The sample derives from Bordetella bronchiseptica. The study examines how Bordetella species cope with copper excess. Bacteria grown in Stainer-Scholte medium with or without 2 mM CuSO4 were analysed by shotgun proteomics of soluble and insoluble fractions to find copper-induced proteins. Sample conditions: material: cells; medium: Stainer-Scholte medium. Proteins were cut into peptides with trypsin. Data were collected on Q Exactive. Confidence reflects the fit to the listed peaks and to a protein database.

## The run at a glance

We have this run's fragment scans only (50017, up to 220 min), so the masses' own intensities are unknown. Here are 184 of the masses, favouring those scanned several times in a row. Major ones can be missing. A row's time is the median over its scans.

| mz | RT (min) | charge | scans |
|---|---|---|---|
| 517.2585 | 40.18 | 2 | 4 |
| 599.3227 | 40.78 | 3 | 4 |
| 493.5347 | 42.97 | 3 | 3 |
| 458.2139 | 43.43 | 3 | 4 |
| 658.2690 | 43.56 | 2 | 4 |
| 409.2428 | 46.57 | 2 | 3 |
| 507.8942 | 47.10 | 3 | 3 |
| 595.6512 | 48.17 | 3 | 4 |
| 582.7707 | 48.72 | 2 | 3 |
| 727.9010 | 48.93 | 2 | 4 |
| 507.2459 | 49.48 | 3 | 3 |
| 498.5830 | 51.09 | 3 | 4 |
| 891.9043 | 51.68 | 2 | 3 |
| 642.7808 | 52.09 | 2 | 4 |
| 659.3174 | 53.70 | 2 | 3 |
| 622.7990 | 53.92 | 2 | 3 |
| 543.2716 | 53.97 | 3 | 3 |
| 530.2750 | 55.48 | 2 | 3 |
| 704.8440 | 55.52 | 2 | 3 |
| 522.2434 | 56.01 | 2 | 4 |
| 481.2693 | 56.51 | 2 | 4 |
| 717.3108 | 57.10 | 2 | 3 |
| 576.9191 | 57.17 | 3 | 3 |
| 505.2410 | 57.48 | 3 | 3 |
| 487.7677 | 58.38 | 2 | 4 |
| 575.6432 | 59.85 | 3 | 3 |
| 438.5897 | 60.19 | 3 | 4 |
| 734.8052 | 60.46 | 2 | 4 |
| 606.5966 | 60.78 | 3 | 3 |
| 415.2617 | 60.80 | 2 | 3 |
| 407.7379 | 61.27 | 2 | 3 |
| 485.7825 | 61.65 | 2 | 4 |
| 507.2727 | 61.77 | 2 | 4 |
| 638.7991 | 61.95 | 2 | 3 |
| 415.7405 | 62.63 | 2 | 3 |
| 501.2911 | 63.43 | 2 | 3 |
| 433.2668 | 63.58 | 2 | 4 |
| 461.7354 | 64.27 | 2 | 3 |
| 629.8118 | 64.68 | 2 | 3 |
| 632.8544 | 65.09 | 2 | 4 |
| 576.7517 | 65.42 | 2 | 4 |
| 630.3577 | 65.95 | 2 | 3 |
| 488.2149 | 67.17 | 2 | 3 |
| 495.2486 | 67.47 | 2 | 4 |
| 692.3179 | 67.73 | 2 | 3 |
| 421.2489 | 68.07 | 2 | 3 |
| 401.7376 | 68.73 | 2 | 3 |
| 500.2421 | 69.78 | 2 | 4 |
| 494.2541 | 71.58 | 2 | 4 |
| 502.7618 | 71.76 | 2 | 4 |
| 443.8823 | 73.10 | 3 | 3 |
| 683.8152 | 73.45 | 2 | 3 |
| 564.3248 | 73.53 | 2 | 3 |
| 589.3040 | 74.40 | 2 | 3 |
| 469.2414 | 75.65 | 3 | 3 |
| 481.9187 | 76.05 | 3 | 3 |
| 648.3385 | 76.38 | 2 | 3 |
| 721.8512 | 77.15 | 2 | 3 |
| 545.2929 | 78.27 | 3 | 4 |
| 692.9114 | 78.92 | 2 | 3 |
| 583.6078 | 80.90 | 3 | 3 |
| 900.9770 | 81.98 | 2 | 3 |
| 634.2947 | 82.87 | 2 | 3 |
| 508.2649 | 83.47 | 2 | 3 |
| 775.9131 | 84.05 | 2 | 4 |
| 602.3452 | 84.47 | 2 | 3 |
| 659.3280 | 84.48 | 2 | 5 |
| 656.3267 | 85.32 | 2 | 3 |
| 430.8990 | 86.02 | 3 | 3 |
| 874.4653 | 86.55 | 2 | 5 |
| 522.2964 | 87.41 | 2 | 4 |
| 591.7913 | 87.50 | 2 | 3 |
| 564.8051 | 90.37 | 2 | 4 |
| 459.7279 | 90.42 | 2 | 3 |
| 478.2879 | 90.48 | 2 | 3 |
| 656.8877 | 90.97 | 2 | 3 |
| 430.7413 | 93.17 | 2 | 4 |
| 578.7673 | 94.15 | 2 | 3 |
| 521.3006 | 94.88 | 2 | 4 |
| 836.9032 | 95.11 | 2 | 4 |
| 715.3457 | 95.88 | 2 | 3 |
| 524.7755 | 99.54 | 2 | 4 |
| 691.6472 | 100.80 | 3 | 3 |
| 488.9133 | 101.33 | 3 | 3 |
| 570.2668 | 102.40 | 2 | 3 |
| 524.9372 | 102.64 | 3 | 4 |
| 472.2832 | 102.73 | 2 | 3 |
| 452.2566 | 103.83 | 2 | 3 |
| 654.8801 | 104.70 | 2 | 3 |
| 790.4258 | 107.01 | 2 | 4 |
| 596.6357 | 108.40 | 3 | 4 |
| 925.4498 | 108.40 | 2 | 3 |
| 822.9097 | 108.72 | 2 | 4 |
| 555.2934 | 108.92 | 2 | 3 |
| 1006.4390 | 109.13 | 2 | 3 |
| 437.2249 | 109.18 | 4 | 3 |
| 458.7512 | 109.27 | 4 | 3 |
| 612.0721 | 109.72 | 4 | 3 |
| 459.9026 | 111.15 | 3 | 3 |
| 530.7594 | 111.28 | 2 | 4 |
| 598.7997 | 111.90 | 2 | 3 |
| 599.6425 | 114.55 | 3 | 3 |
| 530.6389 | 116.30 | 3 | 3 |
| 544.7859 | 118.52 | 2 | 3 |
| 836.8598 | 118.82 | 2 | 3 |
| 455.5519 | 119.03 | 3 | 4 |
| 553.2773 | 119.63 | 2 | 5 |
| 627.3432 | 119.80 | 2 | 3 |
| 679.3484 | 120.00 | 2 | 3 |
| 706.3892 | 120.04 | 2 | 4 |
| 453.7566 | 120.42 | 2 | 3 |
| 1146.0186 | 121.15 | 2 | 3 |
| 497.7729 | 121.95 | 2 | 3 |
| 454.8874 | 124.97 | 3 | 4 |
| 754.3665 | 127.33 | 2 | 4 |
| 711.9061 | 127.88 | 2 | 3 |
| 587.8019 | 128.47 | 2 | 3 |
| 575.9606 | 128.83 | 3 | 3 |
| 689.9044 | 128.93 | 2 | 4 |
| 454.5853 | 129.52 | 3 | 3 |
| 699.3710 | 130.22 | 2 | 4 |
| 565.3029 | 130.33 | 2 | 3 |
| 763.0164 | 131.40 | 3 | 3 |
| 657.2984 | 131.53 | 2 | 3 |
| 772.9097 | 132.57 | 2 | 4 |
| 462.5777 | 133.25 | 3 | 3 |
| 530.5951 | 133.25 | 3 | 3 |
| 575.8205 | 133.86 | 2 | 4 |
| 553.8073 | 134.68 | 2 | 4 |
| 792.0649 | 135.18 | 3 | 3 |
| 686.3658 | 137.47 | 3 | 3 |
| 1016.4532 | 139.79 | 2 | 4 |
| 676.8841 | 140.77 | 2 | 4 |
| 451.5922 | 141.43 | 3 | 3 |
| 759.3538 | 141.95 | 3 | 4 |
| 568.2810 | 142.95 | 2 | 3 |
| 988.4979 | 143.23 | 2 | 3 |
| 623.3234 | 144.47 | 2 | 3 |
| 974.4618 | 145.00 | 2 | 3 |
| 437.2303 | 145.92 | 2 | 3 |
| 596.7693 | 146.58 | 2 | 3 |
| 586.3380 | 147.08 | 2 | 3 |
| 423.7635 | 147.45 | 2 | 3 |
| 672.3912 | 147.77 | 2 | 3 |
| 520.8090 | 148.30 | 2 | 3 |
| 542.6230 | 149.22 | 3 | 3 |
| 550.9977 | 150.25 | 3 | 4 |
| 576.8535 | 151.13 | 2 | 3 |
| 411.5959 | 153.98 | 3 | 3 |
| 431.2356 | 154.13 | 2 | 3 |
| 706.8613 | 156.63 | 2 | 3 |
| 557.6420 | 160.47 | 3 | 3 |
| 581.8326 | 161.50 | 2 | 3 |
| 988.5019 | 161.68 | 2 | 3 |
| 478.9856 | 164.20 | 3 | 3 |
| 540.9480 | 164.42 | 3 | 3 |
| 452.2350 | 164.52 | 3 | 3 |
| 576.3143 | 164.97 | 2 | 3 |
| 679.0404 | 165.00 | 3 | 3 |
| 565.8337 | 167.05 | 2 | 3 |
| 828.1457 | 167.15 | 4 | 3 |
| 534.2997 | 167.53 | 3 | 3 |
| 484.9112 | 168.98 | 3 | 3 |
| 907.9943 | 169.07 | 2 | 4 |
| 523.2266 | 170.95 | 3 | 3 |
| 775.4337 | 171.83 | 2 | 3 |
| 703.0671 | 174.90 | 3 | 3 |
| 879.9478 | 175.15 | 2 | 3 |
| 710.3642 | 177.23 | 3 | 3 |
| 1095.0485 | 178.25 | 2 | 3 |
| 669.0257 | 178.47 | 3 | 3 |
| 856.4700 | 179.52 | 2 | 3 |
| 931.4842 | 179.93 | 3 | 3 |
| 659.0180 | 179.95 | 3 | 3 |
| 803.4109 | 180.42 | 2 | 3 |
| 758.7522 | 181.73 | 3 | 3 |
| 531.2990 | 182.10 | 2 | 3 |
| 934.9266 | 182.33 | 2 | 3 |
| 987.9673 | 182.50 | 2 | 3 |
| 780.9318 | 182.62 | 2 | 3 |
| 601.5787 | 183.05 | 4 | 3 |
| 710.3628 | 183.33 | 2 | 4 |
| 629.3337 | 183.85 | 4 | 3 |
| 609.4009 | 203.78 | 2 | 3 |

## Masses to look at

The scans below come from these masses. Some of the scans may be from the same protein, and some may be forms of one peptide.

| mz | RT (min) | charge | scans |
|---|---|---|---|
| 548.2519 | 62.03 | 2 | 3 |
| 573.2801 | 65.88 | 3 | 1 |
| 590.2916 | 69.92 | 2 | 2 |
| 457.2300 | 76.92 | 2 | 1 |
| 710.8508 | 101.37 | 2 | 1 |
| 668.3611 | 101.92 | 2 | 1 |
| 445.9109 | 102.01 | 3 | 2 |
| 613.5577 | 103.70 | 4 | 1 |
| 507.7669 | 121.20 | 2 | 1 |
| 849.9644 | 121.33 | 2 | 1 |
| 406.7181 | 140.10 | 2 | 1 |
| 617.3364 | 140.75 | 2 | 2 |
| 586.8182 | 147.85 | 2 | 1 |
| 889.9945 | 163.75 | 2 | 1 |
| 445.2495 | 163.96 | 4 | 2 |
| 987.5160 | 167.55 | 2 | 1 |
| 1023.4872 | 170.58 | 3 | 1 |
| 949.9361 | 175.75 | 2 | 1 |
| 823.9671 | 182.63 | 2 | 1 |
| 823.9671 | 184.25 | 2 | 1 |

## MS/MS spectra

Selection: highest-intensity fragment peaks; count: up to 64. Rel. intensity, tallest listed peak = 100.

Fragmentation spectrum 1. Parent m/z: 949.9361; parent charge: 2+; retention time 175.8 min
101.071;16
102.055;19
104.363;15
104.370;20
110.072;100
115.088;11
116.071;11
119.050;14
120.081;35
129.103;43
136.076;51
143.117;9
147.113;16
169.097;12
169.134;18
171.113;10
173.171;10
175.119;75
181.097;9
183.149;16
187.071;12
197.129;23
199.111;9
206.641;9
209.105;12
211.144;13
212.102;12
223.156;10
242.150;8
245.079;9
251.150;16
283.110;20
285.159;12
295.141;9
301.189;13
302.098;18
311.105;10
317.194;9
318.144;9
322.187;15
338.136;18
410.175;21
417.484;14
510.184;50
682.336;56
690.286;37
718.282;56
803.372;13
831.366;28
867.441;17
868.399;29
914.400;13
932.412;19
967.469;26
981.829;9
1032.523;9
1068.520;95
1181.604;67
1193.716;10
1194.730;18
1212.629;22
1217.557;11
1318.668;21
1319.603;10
Best match: (-17.03)-QPEGDAHLTVADMAYAAR 0.99
Ion assignments: 175.119 y1, 317.194 y3, 682.336 y6, 868.399 y8, 967.469 y9, 1068.520 y10, 1181.604 y11, 1318.668 y12, 338.136 b3, 510.184 b5, 718.282 b7, 831.366 b8, 932.412 b9, 1217.557 b12, 914.400 b9-H2O, 181.097 a2, 690.286 a7, 803.372 a8, 143.117 int. VA-CO, 171.113 int. VA, 187.071 int. EG, 209.105 int. AH, 223.156 int. HL-CO, 251.150 int. HL, 302.098 int. EGD, 322.187 int. AHL, 101.071 Imm-Q, 102.055 Imm-E, 110.072 Imm-H, 136.076 Imm-Y

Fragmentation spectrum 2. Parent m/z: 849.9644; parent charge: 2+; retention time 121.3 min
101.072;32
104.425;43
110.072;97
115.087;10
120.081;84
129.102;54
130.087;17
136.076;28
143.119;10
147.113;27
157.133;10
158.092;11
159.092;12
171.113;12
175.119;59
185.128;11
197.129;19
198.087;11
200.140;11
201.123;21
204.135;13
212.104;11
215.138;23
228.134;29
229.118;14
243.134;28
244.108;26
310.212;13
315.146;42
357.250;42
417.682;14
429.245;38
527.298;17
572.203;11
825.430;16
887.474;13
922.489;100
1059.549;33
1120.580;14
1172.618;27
Best match: GWALVLHPHSLQGGAR 0.90
Ion assignments: 175.119 y1, 825.430 y8, 922.489 y9, 1059.549 y10, 1172.618 y11, 244.108 b2, 315.146 b3, 527.298 b5, 158.092 y1-NH3, 101.072 Imm-Q, 110.072 Imm-H, 159.092 Imm-W

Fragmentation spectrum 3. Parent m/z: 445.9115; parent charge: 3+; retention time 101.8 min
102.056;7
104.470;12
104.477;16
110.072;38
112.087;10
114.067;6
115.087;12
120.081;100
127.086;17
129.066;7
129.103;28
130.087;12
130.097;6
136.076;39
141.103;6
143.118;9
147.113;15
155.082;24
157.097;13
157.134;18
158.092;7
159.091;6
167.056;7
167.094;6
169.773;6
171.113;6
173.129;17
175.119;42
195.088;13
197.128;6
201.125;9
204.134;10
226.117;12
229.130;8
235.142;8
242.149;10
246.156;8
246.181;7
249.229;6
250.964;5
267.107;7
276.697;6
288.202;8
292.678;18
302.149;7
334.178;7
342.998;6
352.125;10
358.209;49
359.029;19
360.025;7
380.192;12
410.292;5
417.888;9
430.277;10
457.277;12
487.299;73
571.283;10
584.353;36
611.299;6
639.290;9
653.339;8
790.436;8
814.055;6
Best match: IEHGPFAPGALAR 0.99
Ion assignments: 175.119 y1, 246.156 y2, 430.277 y4, 487.299 y5, 584.353 y6, 292.678 y6 2+, 380.192 b3, 158.092 y1-NH3, 229.130 y2-NH3, 226.117 int. APG, 242.149 int. GAL, 302.149 int. GPF, 102.056 Imm-E, 110.072 Imm-H, 112.087 Imm-R-NH3, 120.081 Imm-F

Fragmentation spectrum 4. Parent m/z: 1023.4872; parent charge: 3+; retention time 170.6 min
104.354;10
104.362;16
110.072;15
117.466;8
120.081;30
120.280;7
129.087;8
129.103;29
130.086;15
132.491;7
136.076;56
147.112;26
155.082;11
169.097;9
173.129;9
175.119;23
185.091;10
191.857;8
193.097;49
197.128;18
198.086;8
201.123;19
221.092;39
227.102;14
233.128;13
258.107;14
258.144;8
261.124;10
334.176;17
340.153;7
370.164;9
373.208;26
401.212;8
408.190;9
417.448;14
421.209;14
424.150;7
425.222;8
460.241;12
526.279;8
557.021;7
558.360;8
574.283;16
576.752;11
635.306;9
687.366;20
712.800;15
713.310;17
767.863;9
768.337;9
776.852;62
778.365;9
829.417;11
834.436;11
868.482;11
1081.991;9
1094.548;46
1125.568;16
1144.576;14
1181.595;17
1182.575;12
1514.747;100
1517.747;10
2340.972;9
Best match: unknown

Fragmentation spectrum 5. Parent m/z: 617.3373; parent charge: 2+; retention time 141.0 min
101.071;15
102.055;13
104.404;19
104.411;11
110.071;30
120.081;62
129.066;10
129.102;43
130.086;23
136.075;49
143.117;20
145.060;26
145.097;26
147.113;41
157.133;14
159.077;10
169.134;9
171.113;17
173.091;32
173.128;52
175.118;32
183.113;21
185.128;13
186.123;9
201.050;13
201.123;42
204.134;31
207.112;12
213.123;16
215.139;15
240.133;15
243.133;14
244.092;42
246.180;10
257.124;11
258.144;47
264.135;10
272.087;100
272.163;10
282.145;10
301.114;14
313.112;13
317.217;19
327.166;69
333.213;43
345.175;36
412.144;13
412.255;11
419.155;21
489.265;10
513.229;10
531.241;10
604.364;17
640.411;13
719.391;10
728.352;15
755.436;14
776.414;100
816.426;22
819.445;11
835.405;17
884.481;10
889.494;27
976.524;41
Best match: SGLSIGDSALSVK 0.99
Ion assignments: 147.113 y1, 246.180 y2, 333.213 y3, 604.364 y6, 719.391 y7, 776.414 y8, 889.494 y9, 976.524 y10, 145.060 b2, 258.144 b3, 345.175 b4, 129.102 y1-H2O, 130.086 y1-NH3, 240.133 b3-H2O, 327.166 b4-H2O

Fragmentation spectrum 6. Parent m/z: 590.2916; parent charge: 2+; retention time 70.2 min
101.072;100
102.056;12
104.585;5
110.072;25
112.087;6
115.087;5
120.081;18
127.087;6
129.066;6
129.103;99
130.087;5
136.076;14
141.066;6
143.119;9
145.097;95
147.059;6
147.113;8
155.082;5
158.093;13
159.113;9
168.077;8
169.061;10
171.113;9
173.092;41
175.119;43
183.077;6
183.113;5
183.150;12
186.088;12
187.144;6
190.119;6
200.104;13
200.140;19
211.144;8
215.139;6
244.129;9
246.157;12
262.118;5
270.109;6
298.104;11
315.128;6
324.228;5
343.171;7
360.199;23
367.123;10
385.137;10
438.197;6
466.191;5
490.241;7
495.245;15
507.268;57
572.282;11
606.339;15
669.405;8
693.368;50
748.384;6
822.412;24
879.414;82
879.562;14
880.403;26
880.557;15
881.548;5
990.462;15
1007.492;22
Best match: TAQGESVFNAR 0.99
Ion assignments: 175.119 y1, 246.157 y2, 360.199 y3, 507.268 y4, 606.339 y5, 693.368 y6, 822.412 y7, 1007.492 y9, 173.092 b2, 158.093 y1-NH3, 343.171 y3-NH3, 490.241 y4-NH3, 990.462 y9-NH3, 495.245 y9-H2O 2+, 155.082 b2-H2O, 145.097 a2, 186.088 int. QG, 200.104 int. AQ, 262.118 int. FN, 315.128 int. QGE, 101.072 Imm-Q, 102.056 Imm-E, 112.087 Imm-R-NH3, 120.081 Imm-F

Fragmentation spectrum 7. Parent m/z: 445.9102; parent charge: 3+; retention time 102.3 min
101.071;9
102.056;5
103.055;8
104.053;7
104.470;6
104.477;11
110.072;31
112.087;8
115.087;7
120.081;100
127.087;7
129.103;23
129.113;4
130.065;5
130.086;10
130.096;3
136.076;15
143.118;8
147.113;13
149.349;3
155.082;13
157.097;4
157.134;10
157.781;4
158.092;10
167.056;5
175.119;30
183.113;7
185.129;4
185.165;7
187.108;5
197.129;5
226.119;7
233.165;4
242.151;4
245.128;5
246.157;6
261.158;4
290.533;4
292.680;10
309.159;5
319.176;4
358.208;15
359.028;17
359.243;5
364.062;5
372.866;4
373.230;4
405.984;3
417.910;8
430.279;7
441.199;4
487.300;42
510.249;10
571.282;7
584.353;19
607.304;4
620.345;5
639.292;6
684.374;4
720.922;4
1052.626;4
Same precursor as scan 3. Shared peaks include scan 3's y1, y2, y4, y5, y6 and y6 2+.
Best match: IEHGPFAPGALAR 0.99
Ion assignments: 175.119 y1, 246.157 y2, 359.243 y3, 430.279 y4, 487.300 y5, 584.353 y6, 292.680 y6 2+, 158.092 y1-NH3, 127.087 int. GP-CO, 155.082 int. GP, 157.134 int. AL-CO, 185.129 int. AL, 226.119 int. APG, 242.151 int. GAL, 245.128 int. PF, 102.056 Imm-E, 110.072 Imm-H, 112.087 Imm-R-NH3, 120.081 Imm-F, 129.113 Imm-R

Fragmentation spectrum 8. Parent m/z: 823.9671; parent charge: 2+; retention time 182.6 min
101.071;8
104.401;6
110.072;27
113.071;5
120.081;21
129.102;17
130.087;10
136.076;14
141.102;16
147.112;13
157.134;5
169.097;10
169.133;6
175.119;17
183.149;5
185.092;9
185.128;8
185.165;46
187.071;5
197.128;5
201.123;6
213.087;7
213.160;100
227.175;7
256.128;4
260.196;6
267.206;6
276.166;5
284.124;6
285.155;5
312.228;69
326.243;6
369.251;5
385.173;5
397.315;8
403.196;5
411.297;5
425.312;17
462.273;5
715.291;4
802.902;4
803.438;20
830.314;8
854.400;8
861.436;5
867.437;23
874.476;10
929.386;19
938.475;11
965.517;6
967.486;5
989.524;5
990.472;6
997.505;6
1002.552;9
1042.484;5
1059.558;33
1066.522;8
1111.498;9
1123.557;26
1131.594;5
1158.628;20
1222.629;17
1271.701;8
Best match: LVVIVGQAPIM(+15.99)TAYR 0.99
Ion assignments: 175.119 y1, 867.437 y7, 938.475 y8, 1123.557 y10, 1222.629 y11, 213.160 b2, 312.228 b3, 425.312 b4, 803.438 y7-CH4SO, 874.476 y8-CH4SO, 1059.558 y10-CH4SO, 1158.628 y11-CH4SO, 1271.701 y12-CH4SO, 185.165 a2, 397.315 a4, 141.102 int. AP-CO, 169.097 int. AP, 285.155 int. VGQ, 369.251 int. VIVG, 411.297 int. VVIV, 101.071 Imm-Q, 136.076 Imm-Y

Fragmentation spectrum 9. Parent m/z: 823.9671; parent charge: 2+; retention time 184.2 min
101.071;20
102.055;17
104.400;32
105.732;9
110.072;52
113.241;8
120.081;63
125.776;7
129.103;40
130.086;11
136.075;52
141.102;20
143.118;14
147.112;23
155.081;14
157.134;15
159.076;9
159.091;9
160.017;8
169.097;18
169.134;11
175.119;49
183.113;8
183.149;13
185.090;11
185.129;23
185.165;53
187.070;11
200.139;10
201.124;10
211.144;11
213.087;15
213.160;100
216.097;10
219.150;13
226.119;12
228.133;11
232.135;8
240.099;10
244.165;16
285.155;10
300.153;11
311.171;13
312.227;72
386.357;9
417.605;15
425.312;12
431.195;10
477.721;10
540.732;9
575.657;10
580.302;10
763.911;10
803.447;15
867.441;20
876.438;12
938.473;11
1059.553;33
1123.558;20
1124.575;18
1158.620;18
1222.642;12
Same precursor as scan 8, but 2 min later. Shared peaks include scan 8's b2, b3, b4, y1, y7, y8 and y10.
Best match: LVVIVGQAPIM(+15.99)TAYR 0.99
Ion assignments: 175.119 y1, 867.441 y7, 938.473 y8, 1123.558 y10, 213.160 b2, 312.227 b3, 425.312 b4, 1059.553 y10-CH4SO, 1158.620 y11-CH4SO, 185.165 a2, 285.155 int. VGQ, 101.071 Imm-Q, 136.075 Imm-Y

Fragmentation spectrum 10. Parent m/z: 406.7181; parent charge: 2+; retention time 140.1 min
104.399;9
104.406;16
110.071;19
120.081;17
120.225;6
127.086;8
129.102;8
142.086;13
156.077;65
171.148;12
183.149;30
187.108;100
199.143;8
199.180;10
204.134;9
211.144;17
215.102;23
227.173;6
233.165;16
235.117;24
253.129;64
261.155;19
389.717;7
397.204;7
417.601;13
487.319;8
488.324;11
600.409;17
Best match: no peptide assigned

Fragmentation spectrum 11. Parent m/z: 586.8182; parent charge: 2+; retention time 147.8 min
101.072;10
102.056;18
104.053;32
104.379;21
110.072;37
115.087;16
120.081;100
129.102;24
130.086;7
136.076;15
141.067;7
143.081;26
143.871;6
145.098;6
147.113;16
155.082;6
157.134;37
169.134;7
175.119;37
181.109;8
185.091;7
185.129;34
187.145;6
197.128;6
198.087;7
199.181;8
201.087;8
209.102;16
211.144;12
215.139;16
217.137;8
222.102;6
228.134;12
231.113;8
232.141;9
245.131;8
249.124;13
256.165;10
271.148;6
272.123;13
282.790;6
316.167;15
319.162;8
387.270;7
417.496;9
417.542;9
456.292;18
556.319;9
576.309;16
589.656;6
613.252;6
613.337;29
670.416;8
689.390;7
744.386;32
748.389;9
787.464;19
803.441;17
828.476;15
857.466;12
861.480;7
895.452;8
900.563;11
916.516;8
Best match: ALMLMGPAVNR 0.99
Ion assignments: 175.119 y1, 556.319 y5, 613.337 y6, 744.386 y7, 857.466 y8, 185.129 b2, 316.167 b3, 157.134 a2, 104.053 Imm-M
Further peaks fit a co-eluting peptide: AAIINLSSVAGR/2 at m/z 586.34, with 143.081 b2, 232.141 y2, 256.165 b3, 576.309 y6, 689.390 y7, 803.441 y8, 916.516 y9

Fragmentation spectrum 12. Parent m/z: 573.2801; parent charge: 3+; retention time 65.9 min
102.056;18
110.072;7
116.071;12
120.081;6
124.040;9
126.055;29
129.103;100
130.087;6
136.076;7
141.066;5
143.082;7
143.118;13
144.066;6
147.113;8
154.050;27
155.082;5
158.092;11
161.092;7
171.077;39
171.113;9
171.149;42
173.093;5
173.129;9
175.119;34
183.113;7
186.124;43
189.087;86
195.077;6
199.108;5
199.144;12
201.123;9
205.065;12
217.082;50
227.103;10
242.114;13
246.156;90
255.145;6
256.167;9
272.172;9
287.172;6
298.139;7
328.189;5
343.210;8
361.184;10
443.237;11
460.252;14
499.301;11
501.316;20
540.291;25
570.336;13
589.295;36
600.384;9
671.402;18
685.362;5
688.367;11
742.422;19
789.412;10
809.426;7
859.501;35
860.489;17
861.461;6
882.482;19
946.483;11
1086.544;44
Best match: SEETGKPEATVEVDAR 0.99
Ion assignments: 175.119 y1, 246.156 y2, 361.184 y3, 460.252 y4, 589.295 y5, 688.367 y6, 789.412 y7, 1086.544 y10, 217.082 b2, 158.092 y1-NH3, 189.087 a2, 287.172 int. TGK, 298.139 int. PEA, 328.189 int. VEV, 102.056 Imm-E
Further peaks fit a co-eluting peptide: VVGM(+15.99)ATAGVAPR/2 at m/z 572.81, with 199.144 b2, 256.167 b3, 272.172 y2, 343.210 y3, 499.301 y5, 570.336 y6, 742.422 y8, 946.483 y10

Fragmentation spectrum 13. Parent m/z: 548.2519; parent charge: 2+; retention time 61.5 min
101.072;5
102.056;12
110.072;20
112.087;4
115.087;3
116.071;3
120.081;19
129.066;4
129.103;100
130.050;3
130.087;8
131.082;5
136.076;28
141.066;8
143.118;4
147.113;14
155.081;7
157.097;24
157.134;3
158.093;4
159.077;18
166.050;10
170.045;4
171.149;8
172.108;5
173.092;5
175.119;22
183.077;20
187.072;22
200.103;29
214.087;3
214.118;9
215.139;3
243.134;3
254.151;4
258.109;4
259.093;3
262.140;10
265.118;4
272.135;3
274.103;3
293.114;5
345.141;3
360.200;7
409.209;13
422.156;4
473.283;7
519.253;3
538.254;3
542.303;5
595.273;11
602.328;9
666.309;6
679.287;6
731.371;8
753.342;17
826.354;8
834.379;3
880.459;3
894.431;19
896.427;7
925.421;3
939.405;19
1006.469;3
Best match: GVGESAGEFDK 0.99
Ion assignments: 147.113 y1, 262.140 y2, 409.209 y3, 538.254 y4, 595.273 y5, 666.309 y6, 753.342 y7, 939.405 y9, 157.097 b2, 214.118 b3, 130.087 y1-NH3, 129.103 a2, 258.109 int. AGE, 274.103 int. GES, 345.141 int. GESA, 102.056 Imm-E, 120.081 Imm-F
Further peaks fit a co-eluting peptide: AQYEEIANR/2 at m/z 547.27, with 175.119 y1, 200.103 b2, 360.200 y3, 473.283 y4, 602.328 y5, 731.371 y6, 894.431 y7

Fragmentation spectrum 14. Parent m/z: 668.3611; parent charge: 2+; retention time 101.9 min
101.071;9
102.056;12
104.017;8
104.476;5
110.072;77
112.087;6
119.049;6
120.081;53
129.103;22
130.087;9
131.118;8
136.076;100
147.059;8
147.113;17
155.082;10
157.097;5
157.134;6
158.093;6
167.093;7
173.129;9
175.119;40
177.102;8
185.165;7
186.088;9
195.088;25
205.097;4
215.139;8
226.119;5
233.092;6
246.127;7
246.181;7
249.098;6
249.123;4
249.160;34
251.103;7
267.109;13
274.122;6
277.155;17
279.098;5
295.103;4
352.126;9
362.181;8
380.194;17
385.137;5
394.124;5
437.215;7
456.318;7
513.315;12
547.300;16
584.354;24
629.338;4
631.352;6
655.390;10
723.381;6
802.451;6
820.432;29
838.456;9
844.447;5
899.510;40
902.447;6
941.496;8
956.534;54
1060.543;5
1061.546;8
Same neutral mass as scan 3, at another charge and at about the same time. Recurring here: that scan's b3, y1 and y6.
Best match: IEHGPFAPGALAR 0.99
Ion assignments: 175.119 y1, 584.354 y6, 655.390 y7, 802.451 y8, 899.510 y9, 956.534 y10, 547.300 y11 2+, 380.194 b3, 437.215 b4, 158.093 y1-NH3, 362.181 b3-H2O, 215.139 a2, 155.082 int. GP, 167.093 int. HG-CO, 195.088 int. HG, 226.119 int. APG, 249.098 int. EH-H2O, 267.109 int. EH, 102.056 Imm-E, 110.072 Imm-H, 112.087 Imm-R-NH3, 120.081 Imm-F

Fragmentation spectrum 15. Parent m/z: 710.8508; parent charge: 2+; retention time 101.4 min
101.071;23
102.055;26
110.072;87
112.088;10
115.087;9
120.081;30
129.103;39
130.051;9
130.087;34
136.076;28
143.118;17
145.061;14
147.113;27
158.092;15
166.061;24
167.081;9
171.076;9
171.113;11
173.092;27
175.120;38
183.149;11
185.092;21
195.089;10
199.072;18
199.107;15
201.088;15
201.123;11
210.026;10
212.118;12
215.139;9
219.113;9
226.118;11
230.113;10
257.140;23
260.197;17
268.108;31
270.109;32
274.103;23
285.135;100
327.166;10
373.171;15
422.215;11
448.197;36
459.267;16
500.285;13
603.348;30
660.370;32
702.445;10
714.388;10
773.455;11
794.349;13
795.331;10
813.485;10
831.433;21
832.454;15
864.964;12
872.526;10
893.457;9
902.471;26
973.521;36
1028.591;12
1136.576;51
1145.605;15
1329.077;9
Best match: FHYAAGTVDLNGR 0.99
Ion assignments: 175.120 y1, 459.267 y4, 831.433 y8, 902.471 y9, 973.521 y10, 1136.576 y11, 285.135 b2, 448.197 b3, 158.092 y1-NH3, 257.140 a2, 230.113 int. AGT, 373.171 int. GTVD, 110.072 Imm-H, 112.088 Imm-R-NH3, 120.081 Imm-F, 136.076 Imm-Y

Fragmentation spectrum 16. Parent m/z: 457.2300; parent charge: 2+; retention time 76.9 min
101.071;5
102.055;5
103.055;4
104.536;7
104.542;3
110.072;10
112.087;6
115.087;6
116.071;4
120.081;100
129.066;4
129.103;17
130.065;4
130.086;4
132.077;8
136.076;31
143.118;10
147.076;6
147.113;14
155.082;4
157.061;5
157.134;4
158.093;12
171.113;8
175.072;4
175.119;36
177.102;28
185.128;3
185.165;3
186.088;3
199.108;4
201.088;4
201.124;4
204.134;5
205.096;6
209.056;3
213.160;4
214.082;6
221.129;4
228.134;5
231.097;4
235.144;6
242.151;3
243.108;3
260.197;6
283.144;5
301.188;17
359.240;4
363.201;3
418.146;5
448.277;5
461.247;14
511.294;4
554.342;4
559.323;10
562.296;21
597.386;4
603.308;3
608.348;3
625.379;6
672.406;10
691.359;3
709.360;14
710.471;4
Best match: GFFTSQAR 0.95
Ion assignments: 175.119 y1, 461.247 y4, 562.296 y5, 709.360 y6, 205.096 b2, 158.093 y1-NH3, 691.359 y6-H2O, 177.102 a2, 101.071 Imm-Q, 112.087 Imm-R-NH3, 120.081 Imm-F

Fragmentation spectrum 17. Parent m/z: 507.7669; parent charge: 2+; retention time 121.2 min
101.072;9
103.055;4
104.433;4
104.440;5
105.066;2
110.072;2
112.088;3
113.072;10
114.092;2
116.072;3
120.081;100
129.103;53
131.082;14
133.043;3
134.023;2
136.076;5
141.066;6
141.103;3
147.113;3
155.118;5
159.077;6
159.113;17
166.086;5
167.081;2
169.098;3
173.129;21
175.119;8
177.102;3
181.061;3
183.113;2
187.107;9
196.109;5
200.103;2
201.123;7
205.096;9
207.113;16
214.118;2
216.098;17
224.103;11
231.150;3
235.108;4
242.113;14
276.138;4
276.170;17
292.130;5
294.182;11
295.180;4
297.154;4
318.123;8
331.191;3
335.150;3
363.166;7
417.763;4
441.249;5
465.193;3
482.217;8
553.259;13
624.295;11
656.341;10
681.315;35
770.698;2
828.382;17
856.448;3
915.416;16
Best match: GTTVSQFKF 0.99
Ion assignments: 166.086 y1, 294.182 y2, 441.249 y3, 656.341 y5, 856.448 y7, 159.077 b2, 276.170 y2-H2O, 141.066 b2-H2O, 242.113 b3-H2O, 131.082 a2, 363.166 int. SQF, 101.072 Imm-Q, 120.081 Imm-F
Further peaks fit a co-eluting peptide: VSFGAAFC(+57.02)R/2 at m/z 507.75, with 175.119 y1, 187.107 b2, 335.150 y2, 482.217 y3, 624.295 y5, 681.315 y6, 828.382 y7, 915.416 y8

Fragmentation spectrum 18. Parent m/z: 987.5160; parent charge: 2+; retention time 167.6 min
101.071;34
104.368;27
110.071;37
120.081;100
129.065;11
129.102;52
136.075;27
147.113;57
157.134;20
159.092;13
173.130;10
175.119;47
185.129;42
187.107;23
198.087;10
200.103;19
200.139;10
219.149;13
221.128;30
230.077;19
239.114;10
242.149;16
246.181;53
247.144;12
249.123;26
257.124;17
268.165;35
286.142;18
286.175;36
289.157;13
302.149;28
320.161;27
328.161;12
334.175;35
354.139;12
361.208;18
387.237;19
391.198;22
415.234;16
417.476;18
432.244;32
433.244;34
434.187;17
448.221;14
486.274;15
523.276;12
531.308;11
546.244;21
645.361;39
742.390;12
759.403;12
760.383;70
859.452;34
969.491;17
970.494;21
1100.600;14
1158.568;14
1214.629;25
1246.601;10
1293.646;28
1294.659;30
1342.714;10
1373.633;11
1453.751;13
Best match: LATFAQQNLQVN(+0.98)NVADVK 0.90; alternatively LATFAQQNLQVNN(+0.98)VADVK 0.05
Ion assignments (first sequence): 147.113 y1, 246.181 y2, 361.208 y3, 432.244 y4, 531.308 y5, 645.361 y6, 760.383 y7, 859.452 y8, 1100.600 y10, 1342.714 y12, 185.129 b2, 286.175 b3, 433.244 b4, 129.102 y1-H2O, 969.491 y9-H2O, 268.165 b3-H2O, 415.234 b4-H2O, 486.274 b5-H2O, 742.390 b7-H2O, 970.494 b9-NH3, 157.134 a2, 200.103 int. AQ, 221.128 int. TF-CO, 230.077 int. N(+0.98)N, 242.149 int. LQ, 249.123 int. TF, 257.124 int. QQ, 302.149 int. ATF-H2O, 320.161 int. ATF, 328.161 int. AQQ, 391.198 int. ATFA, 448.221 int. TFAQ, 101.071 Imm-Q, 120.081 Imm-F

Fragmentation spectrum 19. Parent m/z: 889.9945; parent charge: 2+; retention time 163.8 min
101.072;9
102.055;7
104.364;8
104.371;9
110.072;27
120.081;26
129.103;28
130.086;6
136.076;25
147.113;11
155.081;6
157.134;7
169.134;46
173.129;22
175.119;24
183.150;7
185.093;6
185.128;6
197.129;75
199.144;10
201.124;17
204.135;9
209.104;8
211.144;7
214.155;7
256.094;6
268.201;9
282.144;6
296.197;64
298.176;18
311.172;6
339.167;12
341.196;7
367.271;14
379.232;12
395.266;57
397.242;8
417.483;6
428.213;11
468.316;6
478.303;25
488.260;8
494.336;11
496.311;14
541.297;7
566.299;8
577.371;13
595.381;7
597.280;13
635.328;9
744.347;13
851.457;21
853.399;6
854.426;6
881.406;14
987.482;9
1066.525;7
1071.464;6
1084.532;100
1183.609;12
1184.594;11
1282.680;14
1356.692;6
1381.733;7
Best match: SLPVVVVPGASHFFHGK as its M+1 isotope 0.99
Ion assignments: 147.113 y1, 204.135 y2, 341.196 y3, 488.260 y4, 635.328 y5, 987.482 y9, 1084.532 y10, 1183.609 y11, 1282.680 y12, 1381.733 y13, 201.124 b2, 298.176 b3, 397.242 b4, 496.311 b5, 595.381 b6, 129.103 y1-H2O, 130.086 y1-NH3, 1066.525 y10-H2O, 379.232 b4-H2O, 478.303 b5-H2O, 577.371 b6-H2O, 173.129 a2, 468.316 a5, 296.197 int. PVV, 395.266 int. PVVV, 494.336 int. PVVVV, 597.280 int. PGASHF, 110.072 Imm-H, 120.081 Imm-F

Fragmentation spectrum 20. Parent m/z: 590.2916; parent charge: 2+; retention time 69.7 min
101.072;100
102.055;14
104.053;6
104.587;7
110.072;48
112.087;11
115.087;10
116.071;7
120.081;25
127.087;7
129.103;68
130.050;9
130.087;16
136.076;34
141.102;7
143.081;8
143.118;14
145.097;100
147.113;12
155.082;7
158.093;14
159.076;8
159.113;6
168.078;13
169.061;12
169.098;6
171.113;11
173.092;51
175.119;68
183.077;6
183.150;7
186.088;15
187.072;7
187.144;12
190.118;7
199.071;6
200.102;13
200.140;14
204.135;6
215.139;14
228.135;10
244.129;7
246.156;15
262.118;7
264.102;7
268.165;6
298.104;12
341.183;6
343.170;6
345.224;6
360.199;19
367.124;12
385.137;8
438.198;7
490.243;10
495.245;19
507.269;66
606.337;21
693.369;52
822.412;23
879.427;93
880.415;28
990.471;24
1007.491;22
The same precursor as scan 6. The peaks in common include that scan's y1, y2, y3, y4, y5, y6, y7 and y9.
Best match: TAQGESVFNAR 0.99
Ion assignments: 175.119 y1, 246.156 y2, 360.199 y3, 507.269 y4, 606.337 y5, 693.369 y6, 822.412 y7, 879.427 y8, 1007.491 y9, 173.092 b2, 158.093 y1-NH3, 343.170 y3-NH3, 490.243 y4-NH3, 990.471 y9-NH3, 495.245 y9-H2O 2+, 155.082 b2-H2O, 145.097 a2, 159.076 int. GE-CO, 169.061 int. GE-H2O, 186.088 int. QG, 187.072 int. GE, 200.102 int. AQ, 262.118 int. FN, 101.072 Imm-Q, 102.055 Imm-E, 112.087 Imm-R-NH3, 120.081 Imm-F

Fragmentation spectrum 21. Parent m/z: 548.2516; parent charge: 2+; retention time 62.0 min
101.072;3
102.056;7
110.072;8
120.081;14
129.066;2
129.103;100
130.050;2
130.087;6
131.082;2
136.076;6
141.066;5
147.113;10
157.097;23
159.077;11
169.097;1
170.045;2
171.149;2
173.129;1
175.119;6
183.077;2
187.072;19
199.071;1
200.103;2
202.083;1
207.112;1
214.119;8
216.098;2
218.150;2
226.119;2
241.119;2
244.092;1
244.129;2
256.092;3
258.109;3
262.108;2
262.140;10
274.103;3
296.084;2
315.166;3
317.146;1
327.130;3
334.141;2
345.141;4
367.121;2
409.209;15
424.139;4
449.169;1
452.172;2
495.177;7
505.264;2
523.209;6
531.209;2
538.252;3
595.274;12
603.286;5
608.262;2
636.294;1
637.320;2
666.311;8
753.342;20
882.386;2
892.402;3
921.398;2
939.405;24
Same precursor as scan 13. Recurring here: that scan's y1, y2, y3, y4, y5, y6, y7 and y9.
Best match: GVGESAGEFDK 0.99
Ion assignments: 147.113 y1, 262.140 y2, 409.209 y3, 538.252 y4, 595.274 y5, 666.311 y6, 753.342 y7, 882.386 y8, 939.405 y9, 157.097 b2, 214.119 b3, 130.087 y1-NH3, 244.129 y2-H2O, 921.398 y9-H2O, 129.103 a2, 101.072 int. AG-CO, 129.066 int. AG, 131.082 int. SA-CO, 141.066 int. SA-H2O, 159.077 int. SA, 187.072 int. GE, 216.098 int. SAG, 256.092 int. GES-H2O, 258.109 int. AGE, 274.103 int. GES, 334.141 int. GEF, 345.141 int. GESA, 449.169 int. GEFD, 102.056 Imm-E, 120.081 Imm-F

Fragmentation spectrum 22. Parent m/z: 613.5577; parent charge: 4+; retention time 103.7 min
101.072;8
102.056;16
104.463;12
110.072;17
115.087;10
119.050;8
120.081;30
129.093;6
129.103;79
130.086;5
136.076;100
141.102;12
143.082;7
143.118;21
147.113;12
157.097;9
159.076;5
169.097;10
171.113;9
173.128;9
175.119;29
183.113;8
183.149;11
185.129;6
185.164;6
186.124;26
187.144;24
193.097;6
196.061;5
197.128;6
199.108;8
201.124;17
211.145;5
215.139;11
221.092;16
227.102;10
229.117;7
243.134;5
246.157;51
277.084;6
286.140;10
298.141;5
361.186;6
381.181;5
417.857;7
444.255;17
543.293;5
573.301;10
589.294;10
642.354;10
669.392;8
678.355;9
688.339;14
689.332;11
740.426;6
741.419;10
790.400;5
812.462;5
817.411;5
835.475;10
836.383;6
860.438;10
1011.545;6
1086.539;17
Best match: YGVEVGKSEETGKPEATVEVDAR as its M+1 isotope 0.90
Ion assignments: 175.119 y1, 246.157 y2, 361.186 y3, 589.294 y5, 1086.539 y10, 221.092 b2, 193.097 a2, 817.411 prec 3+, 286.140 int. GVE, 298.141 int. PEA, 102.056 Imm-E, 136.076 Imm-Y

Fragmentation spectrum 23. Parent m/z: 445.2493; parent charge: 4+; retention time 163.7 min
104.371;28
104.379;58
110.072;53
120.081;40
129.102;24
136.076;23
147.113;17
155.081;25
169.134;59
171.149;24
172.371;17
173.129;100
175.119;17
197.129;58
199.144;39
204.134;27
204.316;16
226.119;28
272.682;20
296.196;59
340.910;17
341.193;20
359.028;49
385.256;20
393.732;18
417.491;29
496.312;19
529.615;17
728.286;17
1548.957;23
Best match: SLPVVVVPGASHFFHGK 0.90
Ion assignments: 147.113 y1, 204.134 y2, 341.193 y3, 496.312 b5, 129.102 y1-H2O, 173.129 a2, 226.119 int. PGA, 296.196 int. PVV, 110.072 Imm-H, 120.081 Imm-F

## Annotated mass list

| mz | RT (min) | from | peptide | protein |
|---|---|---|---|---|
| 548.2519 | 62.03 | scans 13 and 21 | GVGESAGEFDK | Alpha/beta hydrolase family protein (A0ABR4RFQ0) |
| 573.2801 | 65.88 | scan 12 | SEETGKPEATVEVDAR | PF06097 family protein (A0ABR4RM53) |
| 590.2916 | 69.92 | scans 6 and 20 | TAQGESVFNAR | PF06097 family protein (A0ABR4RM53) |
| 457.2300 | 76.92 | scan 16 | GFFTSQAR | PF06097 family protein (A0ABR4RM53) |
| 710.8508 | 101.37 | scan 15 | FHYAAGTVDLNGR | PF06097 family protein (A0ABR4RM53) |
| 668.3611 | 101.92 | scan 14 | IEHGPFAPGALAR | PF06097 family protein (A0ABR4RM53) |
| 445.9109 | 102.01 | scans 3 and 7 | IEHGPFAPGALAR | PF06097 family protein (A0ABR4RM53) |
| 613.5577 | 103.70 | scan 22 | YGVEVGKSEETGKPEATVEVDAR as its M+1 isotope | PF06097 family protein (A0ABR4RM53) |
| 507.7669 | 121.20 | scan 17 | GTTVSQFKF | Protein-L-isoaspartate O-methyltransferase (A0ABR4RJD0) |
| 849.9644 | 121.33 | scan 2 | GWALVLHPHSLQGGAR | Alpha/beta hydrolase family protein (A0ABR4RFQ0) |
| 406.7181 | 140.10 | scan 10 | no label | - |
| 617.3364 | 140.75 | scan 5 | SGLSIGDSALSVK | PF06097 family protein (A0ABR4RM53) |
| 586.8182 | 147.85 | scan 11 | ALMLMGPAVNR | Alpha/beta hydrolase family protein (A0ABR4RFQ0) |
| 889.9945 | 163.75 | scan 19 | SLPVVVVPGASHFFHGK as its M+1 isotope | Alpha/beta hydrolase family protein (A0ABR4RFQ0) |
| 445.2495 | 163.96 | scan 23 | SLPVVVVPGASHFFHGK | Alpha/beta hydrolase family protein (A0ABR4RFQ0) |
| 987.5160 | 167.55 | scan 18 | LATFAQQNLQVN(+0.98)NVADVK (site uncertain) | Protein-L-isoaspartate O-methyltransferase (A0ABR4RJD0) |
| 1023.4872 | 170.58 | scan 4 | no label | - |
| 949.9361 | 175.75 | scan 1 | (-17.03)-QPEGDAHLTVADMAYAAR | PF06097 family protein (A0ABR4RM53) |
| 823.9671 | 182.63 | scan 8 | LVVIVGQAPIM(+15.99)TAYR | Protein-L-isoaspartate O-methyltransferase (A0ABR4RJD0) |
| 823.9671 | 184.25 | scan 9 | LVVIVGQAPIM(+15.99)TAYR | Protein-L-isoaspartate O-methyltransferase (A0ABR4RJD0) |

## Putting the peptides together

- Scans 1, 3, 5, 6, 7, 12, 14, 15, 16, 20 and 22: 8 peptides of PF06097 family protein (L490_0613, A0ABR4RM53). These scans cover residues 64-107, 228-240, 246-263, 360-370 and 456-468 of its 482 residues.
- Scans 2, 11, 13, 19, 21 and 23: 4 peptides of Alpha/beta hydrolase family protein (L490_5023, A0ABR4RFQ0). These scans cover residues 30-45, 71-81, 138-148 and 184-200 of its 217 residues.
- Scans 8, 9, 17 and 18: 3 peptides of Protein-L-isoaspartate O-methyltransferase (L490_4284, A0ABR4RJD0). These scans cover residues 122-139, 180-194 and 218-226 of its 226 residues.